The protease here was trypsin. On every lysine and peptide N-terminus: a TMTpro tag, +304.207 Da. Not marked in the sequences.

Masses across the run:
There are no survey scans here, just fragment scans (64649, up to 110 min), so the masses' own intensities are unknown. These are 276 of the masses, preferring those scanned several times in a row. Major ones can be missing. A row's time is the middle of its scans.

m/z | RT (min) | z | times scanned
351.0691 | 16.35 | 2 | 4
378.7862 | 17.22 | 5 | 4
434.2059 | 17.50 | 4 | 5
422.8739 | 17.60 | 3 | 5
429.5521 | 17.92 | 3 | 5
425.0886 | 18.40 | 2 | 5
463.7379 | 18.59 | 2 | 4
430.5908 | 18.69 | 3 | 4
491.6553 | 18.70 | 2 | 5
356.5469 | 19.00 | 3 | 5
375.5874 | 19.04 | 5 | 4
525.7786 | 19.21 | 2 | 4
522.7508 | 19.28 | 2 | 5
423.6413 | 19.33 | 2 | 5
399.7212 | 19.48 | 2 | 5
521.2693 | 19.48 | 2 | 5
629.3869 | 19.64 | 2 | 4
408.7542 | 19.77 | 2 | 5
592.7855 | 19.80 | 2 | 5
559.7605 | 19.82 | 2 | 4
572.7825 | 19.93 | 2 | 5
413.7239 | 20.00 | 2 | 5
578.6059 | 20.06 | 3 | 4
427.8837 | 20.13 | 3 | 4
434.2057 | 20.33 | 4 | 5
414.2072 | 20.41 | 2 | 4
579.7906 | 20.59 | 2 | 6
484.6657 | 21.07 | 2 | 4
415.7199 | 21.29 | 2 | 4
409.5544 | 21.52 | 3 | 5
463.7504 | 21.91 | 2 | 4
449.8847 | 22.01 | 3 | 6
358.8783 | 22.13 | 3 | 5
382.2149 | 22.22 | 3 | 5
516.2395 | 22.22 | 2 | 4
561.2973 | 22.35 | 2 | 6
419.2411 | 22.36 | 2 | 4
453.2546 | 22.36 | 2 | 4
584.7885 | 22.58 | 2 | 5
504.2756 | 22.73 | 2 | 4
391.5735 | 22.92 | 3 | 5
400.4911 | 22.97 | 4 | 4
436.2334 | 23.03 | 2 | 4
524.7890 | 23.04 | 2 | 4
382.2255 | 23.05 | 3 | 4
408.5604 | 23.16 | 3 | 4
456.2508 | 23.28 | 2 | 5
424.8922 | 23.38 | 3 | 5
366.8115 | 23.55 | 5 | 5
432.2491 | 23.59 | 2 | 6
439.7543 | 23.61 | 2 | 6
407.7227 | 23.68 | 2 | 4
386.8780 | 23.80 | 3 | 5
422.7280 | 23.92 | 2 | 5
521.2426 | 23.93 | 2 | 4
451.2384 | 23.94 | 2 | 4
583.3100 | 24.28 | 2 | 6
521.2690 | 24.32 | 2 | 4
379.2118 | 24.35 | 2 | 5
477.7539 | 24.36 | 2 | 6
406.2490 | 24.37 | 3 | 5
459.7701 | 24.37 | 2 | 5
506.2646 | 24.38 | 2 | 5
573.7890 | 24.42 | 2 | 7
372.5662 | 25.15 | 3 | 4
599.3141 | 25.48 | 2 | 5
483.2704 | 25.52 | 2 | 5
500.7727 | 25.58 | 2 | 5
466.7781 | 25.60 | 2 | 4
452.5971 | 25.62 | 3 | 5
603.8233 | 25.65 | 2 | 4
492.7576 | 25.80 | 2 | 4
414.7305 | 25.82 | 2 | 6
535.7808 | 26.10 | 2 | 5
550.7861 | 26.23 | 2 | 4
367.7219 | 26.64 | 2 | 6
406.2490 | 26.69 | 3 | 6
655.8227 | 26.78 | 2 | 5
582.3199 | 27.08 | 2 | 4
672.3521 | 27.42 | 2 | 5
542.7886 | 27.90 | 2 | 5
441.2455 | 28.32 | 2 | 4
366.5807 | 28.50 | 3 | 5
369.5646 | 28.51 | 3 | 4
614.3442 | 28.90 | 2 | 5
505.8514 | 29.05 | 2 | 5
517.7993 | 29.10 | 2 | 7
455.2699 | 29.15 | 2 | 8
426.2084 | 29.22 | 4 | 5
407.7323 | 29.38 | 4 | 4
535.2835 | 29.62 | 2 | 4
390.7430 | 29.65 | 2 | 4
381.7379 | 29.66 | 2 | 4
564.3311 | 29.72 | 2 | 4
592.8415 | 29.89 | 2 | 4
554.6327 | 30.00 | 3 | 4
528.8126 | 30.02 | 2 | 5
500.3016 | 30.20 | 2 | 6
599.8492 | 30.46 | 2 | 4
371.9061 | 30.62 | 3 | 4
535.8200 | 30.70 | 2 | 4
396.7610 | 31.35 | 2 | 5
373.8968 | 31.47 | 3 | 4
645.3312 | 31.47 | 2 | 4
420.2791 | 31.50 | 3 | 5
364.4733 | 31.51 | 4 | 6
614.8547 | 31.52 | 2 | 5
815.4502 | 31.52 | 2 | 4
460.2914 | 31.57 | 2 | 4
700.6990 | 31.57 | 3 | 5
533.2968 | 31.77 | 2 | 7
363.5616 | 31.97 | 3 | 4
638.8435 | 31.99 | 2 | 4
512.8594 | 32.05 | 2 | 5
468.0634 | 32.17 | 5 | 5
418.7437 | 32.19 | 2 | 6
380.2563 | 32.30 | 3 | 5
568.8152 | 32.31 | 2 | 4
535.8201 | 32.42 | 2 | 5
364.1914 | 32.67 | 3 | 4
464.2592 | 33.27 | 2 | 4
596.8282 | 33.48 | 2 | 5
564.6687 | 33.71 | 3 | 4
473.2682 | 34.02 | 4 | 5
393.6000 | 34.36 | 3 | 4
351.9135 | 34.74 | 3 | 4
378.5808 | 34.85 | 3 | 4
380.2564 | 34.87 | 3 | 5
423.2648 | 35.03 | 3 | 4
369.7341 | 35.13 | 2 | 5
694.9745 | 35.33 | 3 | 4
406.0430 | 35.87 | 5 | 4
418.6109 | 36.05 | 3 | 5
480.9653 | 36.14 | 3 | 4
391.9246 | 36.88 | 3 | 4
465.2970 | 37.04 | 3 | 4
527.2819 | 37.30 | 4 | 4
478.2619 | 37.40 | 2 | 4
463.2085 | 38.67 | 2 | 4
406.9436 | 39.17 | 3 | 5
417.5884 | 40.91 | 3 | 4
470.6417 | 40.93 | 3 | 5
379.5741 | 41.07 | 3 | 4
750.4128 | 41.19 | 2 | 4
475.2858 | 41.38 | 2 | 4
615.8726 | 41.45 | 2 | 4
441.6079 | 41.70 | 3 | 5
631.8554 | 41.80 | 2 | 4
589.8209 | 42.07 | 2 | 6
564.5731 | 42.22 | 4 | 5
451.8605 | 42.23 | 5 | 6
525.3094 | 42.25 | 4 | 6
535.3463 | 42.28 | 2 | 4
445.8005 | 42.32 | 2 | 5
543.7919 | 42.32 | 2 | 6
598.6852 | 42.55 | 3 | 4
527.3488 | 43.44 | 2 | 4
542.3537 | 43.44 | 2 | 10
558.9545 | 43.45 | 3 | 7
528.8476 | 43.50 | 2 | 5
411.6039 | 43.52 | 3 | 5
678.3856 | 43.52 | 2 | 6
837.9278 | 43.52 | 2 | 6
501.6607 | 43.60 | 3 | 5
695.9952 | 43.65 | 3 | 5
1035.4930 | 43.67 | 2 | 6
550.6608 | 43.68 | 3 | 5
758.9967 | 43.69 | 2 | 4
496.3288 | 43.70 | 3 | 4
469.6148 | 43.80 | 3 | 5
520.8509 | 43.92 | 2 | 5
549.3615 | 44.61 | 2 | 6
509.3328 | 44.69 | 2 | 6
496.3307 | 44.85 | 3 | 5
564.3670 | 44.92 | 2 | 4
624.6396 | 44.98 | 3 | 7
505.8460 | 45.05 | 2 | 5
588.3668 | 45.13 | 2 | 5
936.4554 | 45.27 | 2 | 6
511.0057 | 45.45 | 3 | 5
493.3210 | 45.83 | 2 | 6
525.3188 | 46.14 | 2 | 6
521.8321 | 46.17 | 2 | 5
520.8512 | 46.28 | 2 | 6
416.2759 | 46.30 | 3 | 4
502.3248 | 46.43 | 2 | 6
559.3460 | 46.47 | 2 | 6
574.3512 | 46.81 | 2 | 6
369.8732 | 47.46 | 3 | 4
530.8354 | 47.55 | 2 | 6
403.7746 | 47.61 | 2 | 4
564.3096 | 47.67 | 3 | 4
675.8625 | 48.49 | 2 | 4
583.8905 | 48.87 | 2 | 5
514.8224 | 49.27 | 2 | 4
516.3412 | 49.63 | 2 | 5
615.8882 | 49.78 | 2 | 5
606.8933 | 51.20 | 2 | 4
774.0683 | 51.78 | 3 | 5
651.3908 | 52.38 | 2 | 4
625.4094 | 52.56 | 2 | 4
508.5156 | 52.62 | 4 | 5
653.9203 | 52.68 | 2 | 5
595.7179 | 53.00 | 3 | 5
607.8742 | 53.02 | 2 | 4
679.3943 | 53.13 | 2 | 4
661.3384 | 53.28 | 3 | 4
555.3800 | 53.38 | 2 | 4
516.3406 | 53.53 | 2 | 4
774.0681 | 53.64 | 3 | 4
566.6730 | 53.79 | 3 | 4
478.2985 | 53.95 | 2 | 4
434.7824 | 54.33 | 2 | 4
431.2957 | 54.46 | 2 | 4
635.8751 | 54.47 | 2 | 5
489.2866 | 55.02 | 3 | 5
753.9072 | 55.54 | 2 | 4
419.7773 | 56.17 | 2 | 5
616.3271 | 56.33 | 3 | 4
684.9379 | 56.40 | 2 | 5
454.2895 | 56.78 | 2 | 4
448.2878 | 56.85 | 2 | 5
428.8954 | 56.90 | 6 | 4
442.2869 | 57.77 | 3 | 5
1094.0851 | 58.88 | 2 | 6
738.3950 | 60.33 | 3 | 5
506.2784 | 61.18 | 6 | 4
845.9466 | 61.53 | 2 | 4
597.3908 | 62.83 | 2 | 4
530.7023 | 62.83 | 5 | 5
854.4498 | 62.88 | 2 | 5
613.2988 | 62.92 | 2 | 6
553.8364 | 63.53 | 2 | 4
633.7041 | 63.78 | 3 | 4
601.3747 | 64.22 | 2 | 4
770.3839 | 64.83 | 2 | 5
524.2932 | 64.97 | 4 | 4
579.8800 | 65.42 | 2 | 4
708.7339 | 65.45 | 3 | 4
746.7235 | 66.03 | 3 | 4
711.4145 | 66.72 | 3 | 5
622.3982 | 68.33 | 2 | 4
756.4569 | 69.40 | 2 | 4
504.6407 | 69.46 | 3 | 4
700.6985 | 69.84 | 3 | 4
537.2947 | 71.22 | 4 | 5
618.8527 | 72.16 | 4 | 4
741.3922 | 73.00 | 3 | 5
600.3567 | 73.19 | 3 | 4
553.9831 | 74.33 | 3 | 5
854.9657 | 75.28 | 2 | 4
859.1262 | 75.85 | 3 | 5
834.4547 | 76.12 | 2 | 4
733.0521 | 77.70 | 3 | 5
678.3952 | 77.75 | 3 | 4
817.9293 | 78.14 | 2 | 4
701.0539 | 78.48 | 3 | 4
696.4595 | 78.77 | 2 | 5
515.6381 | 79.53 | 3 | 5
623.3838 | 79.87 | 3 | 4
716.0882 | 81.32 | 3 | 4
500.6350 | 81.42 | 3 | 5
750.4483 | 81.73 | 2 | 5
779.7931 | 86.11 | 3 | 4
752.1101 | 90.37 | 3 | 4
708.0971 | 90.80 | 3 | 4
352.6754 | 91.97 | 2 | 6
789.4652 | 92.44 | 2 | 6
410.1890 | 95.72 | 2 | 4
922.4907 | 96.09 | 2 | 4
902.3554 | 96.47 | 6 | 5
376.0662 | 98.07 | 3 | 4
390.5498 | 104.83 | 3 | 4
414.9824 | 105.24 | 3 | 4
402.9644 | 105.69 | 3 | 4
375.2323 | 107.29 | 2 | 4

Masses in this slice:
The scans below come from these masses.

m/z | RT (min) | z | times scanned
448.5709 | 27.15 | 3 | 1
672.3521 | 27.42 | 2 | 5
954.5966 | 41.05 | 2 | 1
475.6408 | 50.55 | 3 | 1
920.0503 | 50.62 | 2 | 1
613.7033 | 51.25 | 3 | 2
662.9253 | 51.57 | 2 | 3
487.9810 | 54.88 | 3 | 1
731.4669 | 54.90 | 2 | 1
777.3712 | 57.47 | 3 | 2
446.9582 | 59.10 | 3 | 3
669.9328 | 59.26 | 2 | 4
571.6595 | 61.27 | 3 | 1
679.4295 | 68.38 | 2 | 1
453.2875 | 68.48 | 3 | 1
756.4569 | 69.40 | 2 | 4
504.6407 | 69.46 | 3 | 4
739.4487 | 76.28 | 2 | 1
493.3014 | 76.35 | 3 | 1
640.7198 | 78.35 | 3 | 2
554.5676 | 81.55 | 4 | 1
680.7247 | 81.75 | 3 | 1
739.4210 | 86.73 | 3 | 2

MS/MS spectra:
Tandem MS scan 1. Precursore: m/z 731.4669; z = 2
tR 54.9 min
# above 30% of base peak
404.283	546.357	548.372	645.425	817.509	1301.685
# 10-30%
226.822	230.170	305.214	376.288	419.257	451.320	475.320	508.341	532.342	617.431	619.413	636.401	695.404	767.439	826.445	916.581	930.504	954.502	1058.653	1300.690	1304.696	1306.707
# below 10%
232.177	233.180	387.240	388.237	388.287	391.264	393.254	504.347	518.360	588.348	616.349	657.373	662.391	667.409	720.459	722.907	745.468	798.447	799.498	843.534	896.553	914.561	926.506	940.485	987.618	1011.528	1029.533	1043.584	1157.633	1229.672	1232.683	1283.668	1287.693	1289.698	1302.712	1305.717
Best match: VAAVPTAPK 99%
Interpreted peaks: 451.320 -> y1, 548.372 -> y2, 619.413 -> y3, 720.459 -> y4, 817.509 -> y5, 916.581 -> y6, 987.618 -> y7, 1058.653 -> y8, 404.283 -> b1, 475.320 -> b2, 546.357 -> b3, 645.425 -> b4, 914.561 -> b7, 799.498 -> y5-18, 896.553 -> b7-18, 376.288 -> a1, 518.360 -> a3, 617.431 -> a4, 305.214 -> intact tag
Looks chimeric with: NLYMQGK (2+, m/z 731.42): 508.341 -> y2, 532.342 -> b2, 636.401 -> y3, 695.404 -> b3, 767.439 -> y4, 826.445 -> b4, 930.504 -> y5, 954.502 -> b5, 1011.528 -> b6, 1043.584 -> y6

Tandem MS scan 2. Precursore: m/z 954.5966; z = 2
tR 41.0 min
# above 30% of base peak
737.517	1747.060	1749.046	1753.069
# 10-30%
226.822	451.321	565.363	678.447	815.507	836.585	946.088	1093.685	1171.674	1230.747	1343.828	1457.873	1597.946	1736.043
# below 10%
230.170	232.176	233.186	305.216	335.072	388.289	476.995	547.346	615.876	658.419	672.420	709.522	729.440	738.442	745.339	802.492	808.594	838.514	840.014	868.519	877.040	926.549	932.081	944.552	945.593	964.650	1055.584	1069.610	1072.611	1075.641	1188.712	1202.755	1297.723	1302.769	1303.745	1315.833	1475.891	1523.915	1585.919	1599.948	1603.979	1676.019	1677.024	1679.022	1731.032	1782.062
Best match: KVQEHLNK 99%
Interpreted peaks: 451.321 -> y1, 565.363 -> y2, 678.447 -> y3, 815.507 -> y4, 944.552 -> y5, 1072.611 -> y6, 1171.674 -> y7, 737.517 -> b1, 836.585 -> b2, 964.650 -> b3, 1093.685 -> b4, 547.346 -> b4^2, 1230.747 -> b5, 615.876 -> b5^2, 1343.828 -> b6, 672.420 -> b6^2, 1457.873 -> b7, 729.440 -> b7^2, 1055.584 -> y6-17, 709.522 -> a1, 808.594 -> a2, 1202.755 -> a5, 1315.833 -> a6, 945.593 -> parent-18^2, 946.088 -> parent-17^2, 305.216 -> intact tag

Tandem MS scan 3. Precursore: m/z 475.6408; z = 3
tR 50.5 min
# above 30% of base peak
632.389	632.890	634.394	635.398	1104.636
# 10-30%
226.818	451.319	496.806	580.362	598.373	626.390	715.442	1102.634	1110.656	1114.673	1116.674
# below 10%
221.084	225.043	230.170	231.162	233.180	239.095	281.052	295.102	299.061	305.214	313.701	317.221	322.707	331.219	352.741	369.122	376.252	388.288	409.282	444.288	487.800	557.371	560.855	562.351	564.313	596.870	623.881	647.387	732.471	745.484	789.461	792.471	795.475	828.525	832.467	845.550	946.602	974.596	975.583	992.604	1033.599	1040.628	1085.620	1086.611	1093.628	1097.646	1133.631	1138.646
Best match: RLSALEK 60% / RISALEK 30%
Interpreted peaks under the best match: 451.319 -> y1, 580.362 -> y2, 231.162 -> b1^2, 331.219 -> b3^2, 732.471 -> b4, 845.550 -> b5, 974.596 -> b6, 487.800 -> b6^2, 562.351 -> y2-18, 557.371 -> b2-17, 322.707 -> b3-17^2, 715.442 -> b4-17, 828.525 -> b5-17, 946.602 -> a6, 305.214 -> intact tag

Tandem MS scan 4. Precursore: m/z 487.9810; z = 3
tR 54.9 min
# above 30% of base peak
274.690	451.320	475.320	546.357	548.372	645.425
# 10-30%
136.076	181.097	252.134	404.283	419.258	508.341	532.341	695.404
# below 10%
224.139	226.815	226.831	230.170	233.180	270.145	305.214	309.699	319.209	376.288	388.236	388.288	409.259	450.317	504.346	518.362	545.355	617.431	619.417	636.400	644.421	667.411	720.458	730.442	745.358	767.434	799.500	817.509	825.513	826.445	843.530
Same neutral mass as scan 1, at another charge and at about the same time. The peaks in common include scan 1's b1, b2, b3, b4, y1, y2, y4 and y5.
Best match: VAAVPTAPK 99%
Interpreted peaks: 451.320 -> y1, 548.372 -> y2, 274.690 -> y2^2, 720.458 -> y4, 817.509 -> y5, 409.259 -> y5^2, 404.283 -> b1, 475.320 -> b2, 546.357 -> b3, 645.425 -> b4, 843.530 -> b6, 799.500 -> y5-18, 825.513 -> b6-18, 376.288 -> a1, 518.362 -> a3, 617.431 -> a4, 252.134 -> int PTA-18, 270.145 -> int PTA, 305.214 -> intact tag

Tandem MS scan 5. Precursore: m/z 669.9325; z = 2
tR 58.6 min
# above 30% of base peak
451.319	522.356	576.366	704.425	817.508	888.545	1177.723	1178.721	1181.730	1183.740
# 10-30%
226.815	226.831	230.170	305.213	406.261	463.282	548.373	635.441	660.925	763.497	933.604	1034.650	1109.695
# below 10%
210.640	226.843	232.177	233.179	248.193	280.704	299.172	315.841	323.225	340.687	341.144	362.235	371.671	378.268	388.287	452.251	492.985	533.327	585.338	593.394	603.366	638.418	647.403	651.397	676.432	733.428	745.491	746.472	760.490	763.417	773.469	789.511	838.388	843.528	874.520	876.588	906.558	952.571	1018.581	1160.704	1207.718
Best match: TGLQLAK 99%
Interpreted peaks: 451.319 -> y1, 522.356 -> y2, 635.441 -> y3, 763.497 -> y4, 876.588 -> y5, 933.604 -> y6, 406.261 -> b1, 463.282 -> b2, 576.366 -> b3, 704.425 -> b4, 817.508 -> b5, 888.545 -> b6, 745.491 -> y4-18, 746.472 -> y4-17, 378.268 -> a1, 548.373 -> a3, 676.432 -> a4, 789.511 -> a5, 660.925 -> parent-18^2, 299.172 -> int GLQ, 305.213 -> intact tag

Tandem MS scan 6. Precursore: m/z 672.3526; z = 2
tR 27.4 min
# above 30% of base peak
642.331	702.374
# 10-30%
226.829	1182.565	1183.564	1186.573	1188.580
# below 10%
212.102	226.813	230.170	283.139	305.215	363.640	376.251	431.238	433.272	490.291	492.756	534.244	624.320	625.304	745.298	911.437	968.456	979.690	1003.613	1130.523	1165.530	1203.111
Best match: AGGPDPNANAR 99%
Interpreted peaks: 431.238 -> y4, 642.331 -> y6, 911.437 -> y9, 968.456 -> y10, 376.251 -> b1, 433.272 -> b2, 490.291 -> b3, 702.374 -> b5, 625.304 -> y6-17, 212.102 -> int PN, 283.139 -> int PNA, 305.215 -> intact tag

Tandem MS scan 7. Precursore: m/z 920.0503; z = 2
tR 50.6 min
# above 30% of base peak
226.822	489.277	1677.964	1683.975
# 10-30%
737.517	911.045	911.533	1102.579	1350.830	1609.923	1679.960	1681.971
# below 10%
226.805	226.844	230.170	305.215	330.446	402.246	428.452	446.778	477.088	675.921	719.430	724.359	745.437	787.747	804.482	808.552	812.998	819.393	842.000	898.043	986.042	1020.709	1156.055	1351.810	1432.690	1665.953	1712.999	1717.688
Best match: KALVTGGDSGIGR 99%
Interpreted peaks: 402.246 -> y4, 489.277 -> y5, 819.393 -> y9, 1102.579 -> y12, 737.517 -> b1, 808.552 -> b2, 1020.709 -> b4, 1350.830 -> b8, 675.921 -> b8^2, 719.430 -> b9^2, 804.482 -> b11^2, 911.045 -> parent-18^2, 911.533 -> parent-17^2, 305.215 -> intact tag

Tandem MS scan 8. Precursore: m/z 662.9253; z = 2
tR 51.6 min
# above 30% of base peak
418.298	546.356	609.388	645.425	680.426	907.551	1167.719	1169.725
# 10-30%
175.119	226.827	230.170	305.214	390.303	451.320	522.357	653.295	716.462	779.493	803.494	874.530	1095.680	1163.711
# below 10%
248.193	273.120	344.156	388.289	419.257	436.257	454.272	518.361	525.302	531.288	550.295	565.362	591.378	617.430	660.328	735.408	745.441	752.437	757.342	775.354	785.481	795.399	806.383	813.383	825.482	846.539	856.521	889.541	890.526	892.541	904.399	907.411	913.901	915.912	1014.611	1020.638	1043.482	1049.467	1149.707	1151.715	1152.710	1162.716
Best match: IQVASAK 99%
Interpreted peaks: 451.320 -> y1, 522.357 -> y2, 609.388 -> y3, 680.426 -> y4, 779.493 -> y5, 907.551 -> y6, 418.298 -> b1, 546.356 -> b2, 645.425 -> b3, 716.462 -> b4, 803.494 -> b5, 874.530 -> b6, 591.378 -> y3-18, 889.541 -> y6-18, 890.526 -> y6-17, 785.481 -> b5-18, 856.521 -> b6-18, 390.303 -> a1, 518.361 -> a2, 617.430 -> a3, 846.539 -> a6, 305.214 -> intact tag
Looks chimeric with: NFDNMREDEGLADR (3+, m/z 662.65): 175.119 -> y1, 531.288 -> y5, 660.328 -> y6, 775.354 -> y7, 795.399 -> b4, 904.399 -> y8

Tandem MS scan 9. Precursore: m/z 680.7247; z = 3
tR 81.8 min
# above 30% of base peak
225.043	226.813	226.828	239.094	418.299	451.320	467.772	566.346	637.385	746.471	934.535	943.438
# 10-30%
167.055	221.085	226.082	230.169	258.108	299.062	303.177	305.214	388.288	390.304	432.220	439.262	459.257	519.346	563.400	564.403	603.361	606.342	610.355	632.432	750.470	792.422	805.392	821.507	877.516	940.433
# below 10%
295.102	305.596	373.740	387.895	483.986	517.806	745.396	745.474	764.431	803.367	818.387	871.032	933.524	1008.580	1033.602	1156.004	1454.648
Best match: ITLNMGVGEAIADK 99%
Interpreted peaks: 451.320 -> y1, 566.346 -> y2, 637.385 -> y3, 750.470 -> y4, 821.507 -> y5, 418.299 -> b1, 519.346 -> b2, 632.432 -> b3, 746.471 -> b4, 877.516 -> b5, 934.535 -> b6, 1033.602 -> b7, 933.524 -> y6-17, 390.304 -> a1, 258.108 -> int GEA, 305.214 -> intact tag

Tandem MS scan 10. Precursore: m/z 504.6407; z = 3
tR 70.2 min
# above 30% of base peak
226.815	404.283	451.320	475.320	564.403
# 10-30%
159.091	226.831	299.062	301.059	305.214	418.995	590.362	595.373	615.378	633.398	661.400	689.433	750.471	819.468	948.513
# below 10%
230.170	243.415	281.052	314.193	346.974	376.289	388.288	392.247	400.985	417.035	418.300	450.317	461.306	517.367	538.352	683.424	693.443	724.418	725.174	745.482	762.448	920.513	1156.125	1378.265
Best match: VAWTGELK 99%
Interpreted peaks: 451.320 -> y1, 564.403 -> y2, 693.443 -> y3, 750.471 -> y4, 404.283 -> b1, 475.320 -> b2, 661.400 -> b3, 762.448 -> b4, 819.468 -> b5, 948.513 -> b6, 376.289 -> a1, 633.398 -> a3, 920.513 -> a6, 159.091 -> immonium W, 305.214 -> intact tag

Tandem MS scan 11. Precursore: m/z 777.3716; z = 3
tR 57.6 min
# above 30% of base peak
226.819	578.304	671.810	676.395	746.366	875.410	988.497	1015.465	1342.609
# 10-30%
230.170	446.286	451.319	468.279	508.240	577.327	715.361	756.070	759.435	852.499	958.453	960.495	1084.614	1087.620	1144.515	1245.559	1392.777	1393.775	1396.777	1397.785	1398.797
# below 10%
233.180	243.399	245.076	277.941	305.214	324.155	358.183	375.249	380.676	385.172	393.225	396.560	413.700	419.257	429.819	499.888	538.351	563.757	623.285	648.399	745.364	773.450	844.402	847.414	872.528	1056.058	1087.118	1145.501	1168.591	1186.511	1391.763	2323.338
Best match: YYDELPTEGNEHGQAFR 99%
Interpreted peaks: 393.225 -> y3, 578.304 -> y5, 715.361 -> y6, 358.183 -> y6^2, 844.402 -> y7, 958.453 -> y8, 1015.465 -> y9, 508.240 -> y9^2, 1144.515 -> y10, 1245.559 -> y11, 623.285 -> y11^2, 1342.609 -> y12, 671.810 -> y12^2, 468.279 -> b1, 746.366 -> b3, 875.410 -> b4, 988.497 -> b5, 413.700 -> y7-18^2, 563.757 -> y10-18^2, 1168.591 -> b7-18, 847.414 -> a4, 960.495 -> a5, 245.076 -> int DE, 385.172 -> int PTEG, 305.214 -> intact tag

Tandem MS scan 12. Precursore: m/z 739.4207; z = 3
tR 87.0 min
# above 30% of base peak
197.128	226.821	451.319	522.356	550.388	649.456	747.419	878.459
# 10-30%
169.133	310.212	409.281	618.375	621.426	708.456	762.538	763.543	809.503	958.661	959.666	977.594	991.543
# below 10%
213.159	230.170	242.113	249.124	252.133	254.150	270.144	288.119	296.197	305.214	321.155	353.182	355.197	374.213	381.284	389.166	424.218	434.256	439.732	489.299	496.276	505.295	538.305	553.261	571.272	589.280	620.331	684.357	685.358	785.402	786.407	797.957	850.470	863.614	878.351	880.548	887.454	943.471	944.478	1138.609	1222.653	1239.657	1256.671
Best match: EAIEMIFTPATSVAK 99%
Interpreted peaks: 451.319 -> y1, 522.356 -> y2, 621.426 -> y3, 708.456 -> y4, 809.503 -> y5, 880.548 -> y6, 977.594 -> y7, 489.299 -> y7^2, 434.256 -> b1, 505.295 -> b2, 618.375 -> b3, 747.419 -> b4, 878.459 -> b5, 991.543 -> b6, 1138.609 -> b7, 1239.657 -> b8, 850.470 -> a5, 249.124 -> int FT, 252.133 -> int TPA-18, 270.144 -> int TPA, 305.214 -> intact tag

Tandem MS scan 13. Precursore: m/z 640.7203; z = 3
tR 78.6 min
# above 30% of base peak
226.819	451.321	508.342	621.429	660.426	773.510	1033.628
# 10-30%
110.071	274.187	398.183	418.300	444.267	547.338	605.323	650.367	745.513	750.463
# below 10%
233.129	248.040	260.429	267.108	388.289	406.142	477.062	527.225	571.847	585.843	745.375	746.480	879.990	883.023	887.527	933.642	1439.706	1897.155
Best match: IELLPYHELGK 99%
Interpreted peaks: 451.321 -> y1, 508.342 -> y2, 621.429 -> y3, 750.463 -> y4, 887.527 -> y5, 444.267 -> y5^2, 418.300 -> b1, 547.338 -> b2, 660.426 -> b3, 773.510 -> b4, 1033.628 -> b6, 585.843 -> b7^2, 650.367 -> b8^2, 745.513 -> a4, 267.108 -> int HE, 398.183 -> int PYH, 527.225 -> int PYHE, 110.071 -> immonium H

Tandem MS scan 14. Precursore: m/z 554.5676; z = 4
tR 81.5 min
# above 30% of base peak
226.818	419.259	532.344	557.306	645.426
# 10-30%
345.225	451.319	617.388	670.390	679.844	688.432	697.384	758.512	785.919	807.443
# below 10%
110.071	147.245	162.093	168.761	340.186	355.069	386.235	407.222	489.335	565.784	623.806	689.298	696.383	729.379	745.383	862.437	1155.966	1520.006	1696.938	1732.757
Best match: NLLLVLDEGHHLPDVAR 99%
Interpreted peaks: 345.225 -> y3, 557.306 -> y5, 670.390 -> y6, 807.443 -> y7, 565.784 -> y10^2, 679.844 -> y12^2, 729.379 -> y13^2, 785.919 -> y14^2, 419.259 -> b1, 532.344 -> b2, 645.426 -> b3, 758.512 -> b4, 110.071 -> immonium H

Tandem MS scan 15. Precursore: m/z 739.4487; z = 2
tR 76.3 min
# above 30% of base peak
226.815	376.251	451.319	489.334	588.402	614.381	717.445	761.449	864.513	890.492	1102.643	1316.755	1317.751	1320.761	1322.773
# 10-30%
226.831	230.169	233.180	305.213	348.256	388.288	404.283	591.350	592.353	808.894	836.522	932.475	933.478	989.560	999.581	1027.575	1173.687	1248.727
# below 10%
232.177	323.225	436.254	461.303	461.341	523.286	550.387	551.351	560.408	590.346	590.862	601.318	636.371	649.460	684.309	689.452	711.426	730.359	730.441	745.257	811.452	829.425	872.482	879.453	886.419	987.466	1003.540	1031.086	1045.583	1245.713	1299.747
Best match: ALVEFYK 99%
Interpreted peaks: 451.319 -> y1, 614.381 -> y2, 761.449 -> y3, 890.492 -> y4, 989.560 -> y5, 1102.643 -> y6, 376.251 -> b1, 489.334 -> b2, 588.402 -> b3, 717.445 -> b4, 864.513 -> b5, 1027.575 -> b6, 872.482 -> y4-18, 348.256 -> a1, 461.341 -> a2, 560.408 -> a3, 689.452 -> a4, 836.522 -> a5, 999.581 -> a6, 730.441 -> parent-18^2, 305.213 -> intact tag

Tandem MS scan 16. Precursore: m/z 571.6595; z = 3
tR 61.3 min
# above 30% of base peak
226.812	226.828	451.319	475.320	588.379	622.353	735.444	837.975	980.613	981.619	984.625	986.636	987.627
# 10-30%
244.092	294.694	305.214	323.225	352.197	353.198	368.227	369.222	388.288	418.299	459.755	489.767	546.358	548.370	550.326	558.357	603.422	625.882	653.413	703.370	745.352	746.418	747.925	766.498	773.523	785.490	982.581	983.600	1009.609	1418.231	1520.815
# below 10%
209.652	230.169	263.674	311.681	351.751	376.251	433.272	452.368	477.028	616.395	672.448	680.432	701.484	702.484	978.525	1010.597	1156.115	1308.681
Best match: LGM(ox)INEFHK 99%
Interpreted peaks: 451.319 -> y1, 588.379 -> y2, 294.694 -> y2^2, 368.227 -> y3^2, 489.767 -> y5^2, 418.299 -> b1, 475.320 -> b2, 622.353 -> b3, 735.444 -> b4, 978.525 -> b6, 558.357 -> b3-64, 785.490 -> b5-64, 550.326 -> parent-64^3, 305.214 -> intact tag

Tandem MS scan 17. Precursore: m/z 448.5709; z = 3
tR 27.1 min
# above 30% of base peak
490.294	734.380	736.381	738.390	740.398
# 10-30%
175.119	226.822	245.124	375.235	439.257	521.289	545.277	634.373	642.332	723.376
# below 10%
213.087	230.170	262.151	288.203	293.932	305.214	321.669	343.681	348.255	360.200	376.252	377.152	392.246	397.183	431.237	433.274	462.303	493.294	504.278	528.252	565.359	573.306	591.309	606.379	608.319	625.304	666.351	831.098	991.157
The same neutral mass as scan 6, in a different charge state and at about the same time. Shared peaks include scan 6's b1, b2, b3, y4 and y6.
Best match: AGGPDPNANAR 99%
Interpreted peaks: 175.119 -> y1, 360.200 -> y3, 431.237 -> y4, 545.277 -> y5, 642.332 -> y6, 321.669 -> y6^2, 376.252 -> b1, 433.274 -> b2, 490.294 -> b3, 528.252 -> y5-17, 625.304 -> y6-17, 348.255 -> a1, 462.303 -> a3, 397.183 -> int PNAN, 305.214 -> intact tag

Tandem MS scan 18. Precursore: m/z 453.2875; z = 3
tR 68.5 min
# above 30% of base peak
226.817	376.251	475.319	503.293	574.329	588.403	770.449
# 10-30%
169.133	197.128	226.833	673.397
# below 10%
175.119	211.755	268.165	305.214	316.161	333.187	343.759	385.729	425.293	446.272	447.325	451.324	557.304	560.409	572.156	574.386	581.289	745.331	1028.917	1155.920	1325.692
Best match: AVIPVAGLGTR 99%
Interpreted peaks: 175.119 -> y1, 333.187 -> y3, 446.272 -> y4, 503.293 -> y5, 574.329 -> y6, 673.397 -> y7, 770.449 -> y8, 385.729 -> y8^2, 376.251 -> b1, 475.319 -> b2, 588.403 -> b3, 316.161 -> y3-17, 557.304 -> y6-17, 447.325 -> a2, 560.409 -> a3, 169.133 -> int PV-28, 197.128 -> int PV, 268.165 -> int PVA, 305.214 -> intact tag

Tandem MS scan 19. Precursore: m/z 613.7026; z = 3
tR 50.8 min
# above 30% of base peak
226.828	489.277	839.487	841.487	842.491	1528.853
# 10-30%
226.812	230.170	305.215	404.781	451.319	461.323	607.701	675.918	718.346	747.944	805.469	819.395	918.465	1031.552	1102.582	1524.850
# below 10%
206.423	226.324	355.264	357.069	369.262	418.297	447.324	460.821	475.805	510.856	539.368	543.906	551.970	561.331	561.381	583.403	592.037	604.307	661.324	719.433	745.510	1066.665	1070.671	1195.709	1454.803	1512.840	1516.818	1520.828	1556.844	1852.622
Same neutral mass as scan 7, in a different charge state and at about the same time. Shared peaks include that scan's b8^2, b9^2, y5, y9 and y12.
Best match: KALVTGGDSGIGR 99%
Interpreted peaks: 489.277 -> y5, 604.307 -> y6, 661.324 -> y7, 718.346 -> y8, 819.395 -> y9, 918.465 -> y10, 1031.552 -> y11, 1102.582 -> y12, 369.262 -> b1^2, 404.781 -> b2^2, 461.323 -> b3^2, 510.856 -> b4^2, 561.381 -> b5^2, 675.918 -> b8^2, 719.433 -> b9^2, 747.944 -> b10^2, 607.701 -> parent-18^3, 305.215 -> intact tag

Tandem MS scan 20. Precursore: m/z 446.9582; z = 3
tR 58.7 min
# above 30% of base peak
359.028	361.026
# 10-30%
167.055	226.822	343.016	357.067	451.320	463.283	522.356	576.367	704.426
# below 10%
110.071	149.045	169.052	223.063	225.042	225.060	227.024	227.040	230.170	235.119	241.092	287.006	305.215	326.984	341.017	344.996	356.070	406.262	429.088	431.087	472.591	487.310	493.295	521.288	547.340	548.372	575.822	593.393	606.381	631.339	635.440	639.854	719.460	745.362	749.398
The same neutral mass as scan 5, in a different charge state and at about the same time. The peaks in common include that scan's b1, b2, b3, b4, y1, y2 and y3.
Best match: TGLQLAK 95%
Interpreted peaks: 451.320 -> y1, 522.356 -> y2, 635.440 -> y3, 406.262 -> b1, 463.283 -> b2, 576.367 -> b3, 704.426 -> b4, 548.372 -> a3, 305.215 -> intact tag

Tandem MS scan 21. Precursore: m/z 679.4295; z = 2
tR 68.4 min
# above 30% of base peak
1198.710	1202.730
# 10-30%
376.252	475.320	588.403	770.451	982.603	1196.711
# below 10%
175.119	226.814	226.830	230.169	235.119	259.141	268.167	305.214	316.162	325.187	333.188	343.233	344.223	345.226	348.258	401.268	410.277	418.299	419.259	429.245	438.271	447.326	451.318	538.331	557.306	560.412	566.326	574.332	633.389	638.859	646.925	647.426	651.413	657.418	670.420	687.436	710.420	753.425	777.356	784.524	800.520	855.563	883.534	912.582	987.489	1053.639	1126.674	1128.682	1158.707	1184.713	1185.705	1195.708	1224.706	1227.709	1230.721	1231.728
The same neutral mass as scan 18, at another charge and at about the same time. Recurring here: that scan's b1, b2, b3, y1, y3, y6 and y8.
Best match: AVIPVAGLGTR 99%
Interpreted peaks: 175.119 -> y1, 333.188 -> y3, 574.332 -> y6, 770.451 -> y8, 883.534 -> y9, 982.603 -> y10, 376.252 -> b1, 475.320 -> b2, 588.403 -> b3, 784.524 -> b5, 855.563 -> b6, 912.582 -> b7, 259.141 -> y2-17, 316.162 -> y3-17, 429.245 -> y4-17, 557.306 -> y6-17, 753.425 -> y8-17, 348.258 -> a1, 447.326 -> a2, 560.412 -> a3, 670.420 -> parent-18^2, 268.167 -> int PVA, 325.187 -> int PVAG, 438.271 -> int PVAGL, 305.214 -> intact tag

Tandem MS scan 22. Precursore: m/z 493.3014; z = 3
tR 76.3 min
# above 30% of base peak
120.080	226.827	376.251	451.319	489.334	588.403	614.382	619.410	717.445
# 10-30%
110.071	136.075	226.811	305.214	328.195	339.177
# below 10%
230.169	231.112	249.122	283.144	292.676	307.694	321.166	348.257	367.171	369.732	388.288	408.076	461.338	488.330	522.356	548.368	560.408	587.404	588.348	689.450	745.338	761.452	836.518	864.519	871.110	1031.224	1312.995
Same neutral mass as scan 15, in a different charge state and at about the same time. Recurring here: scan 15's b1, b2, b3, b4, b5, y1, y2 and y3.
Best match: ALVEFYK 98%
Interpreted peaks: 451.319 -> y1, 614.382 -> y2, 307.694 -> y2^2, 761.452 -> y3, 376.251 -> b1, 489.334 -> b2, 588.403 -> b3, 717.445 -> b4, 864.519 -> b5, 348.257 -> a1, 461.338 -> a2, 560.408 -> a3, 689.450 -> a4, 836.518 -> a5, 120.080 -> immonium F, 136.075 -> immonium Y, 305.214 -> intact tag

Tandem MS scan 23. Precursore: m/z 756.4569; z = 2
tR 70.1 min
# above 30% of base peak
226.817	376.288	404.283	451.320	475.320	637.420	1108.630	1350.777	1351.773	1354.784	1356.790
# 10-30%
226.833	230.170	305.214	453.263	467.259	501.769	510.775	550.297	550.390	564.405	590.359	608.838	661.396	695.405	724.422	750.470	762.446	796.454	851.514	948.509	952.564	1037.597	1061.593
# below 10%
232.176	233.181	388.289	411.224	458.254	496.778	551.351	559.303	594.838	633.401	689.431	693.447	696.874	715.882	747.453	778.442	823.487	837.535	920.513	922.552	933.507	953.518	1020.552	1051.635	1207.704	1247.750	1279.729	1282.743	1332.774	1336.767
Same neutral mass as scan 10, at another charge and at about the same time. The peaks in common include scan 10's b2, b3, b4, b6, y1, y2, y3 and y4.
Best match: VAWTGELK 99%
Interpreted peaks: 451.320 -> y1, 564.405 -> y2, 693.447 -> y3, 750.470 -> y4, 851.514 -> y5, 1037.597 -> y6, 1108.630 -> y7, 404.283 -> b1, 475.320 -> b2, 661.396 -> b3, 762.446 -> b4, 948.509 -> b6, 1061.593 -> b7, 376.288 -> a1, 633.401 -> a3, 920.513 -> a6, 747.453 -> parent-18^2, 305.214 -> intact tag

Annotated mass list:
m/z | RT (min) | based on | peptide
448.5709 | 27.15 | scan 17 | AGGPDPNANAR
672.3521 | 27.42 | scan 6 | AGGPDPNANAR
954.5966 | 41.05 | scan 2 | KVQEHLNK
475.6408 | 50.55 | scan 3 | RLSALEK (I or L uncertain)
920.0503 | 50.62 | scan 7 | KALVTGGDSGIGR
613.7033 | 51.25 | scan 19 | KALVTGGDSGIGR
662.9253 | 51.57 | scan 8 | IQVASAK
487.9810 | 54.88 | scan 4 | VAAVPTAPK
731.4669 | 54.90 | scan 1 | VAAVPTAPK
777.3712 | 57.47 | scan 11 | YYDELPTEGNEHGQAFR
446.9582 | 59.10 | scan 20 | TGLQLAK
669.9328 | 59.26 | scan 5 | TGLQLAK
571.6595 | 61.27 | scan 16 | LGM(ox)INEFHK
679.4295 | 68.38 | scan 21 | AVIPVAGLGTR
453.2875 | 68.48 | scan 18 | AVIPVAGLGTR
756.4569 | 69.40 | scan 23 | VAWTGELK
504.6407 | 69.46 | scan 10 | VAWTGELK
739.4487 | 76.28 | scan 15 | ALVEFYK
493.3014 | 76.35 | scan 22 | ALVEFYK
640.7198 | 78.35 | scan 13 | IELLPYHELGK
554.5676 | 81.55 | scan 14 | NLLLVLDEGHHLPDVAR
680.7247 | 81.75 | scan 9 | ITLNMGVGEAIADK
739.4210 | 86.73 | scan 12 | EAIEMIFTPATSVAK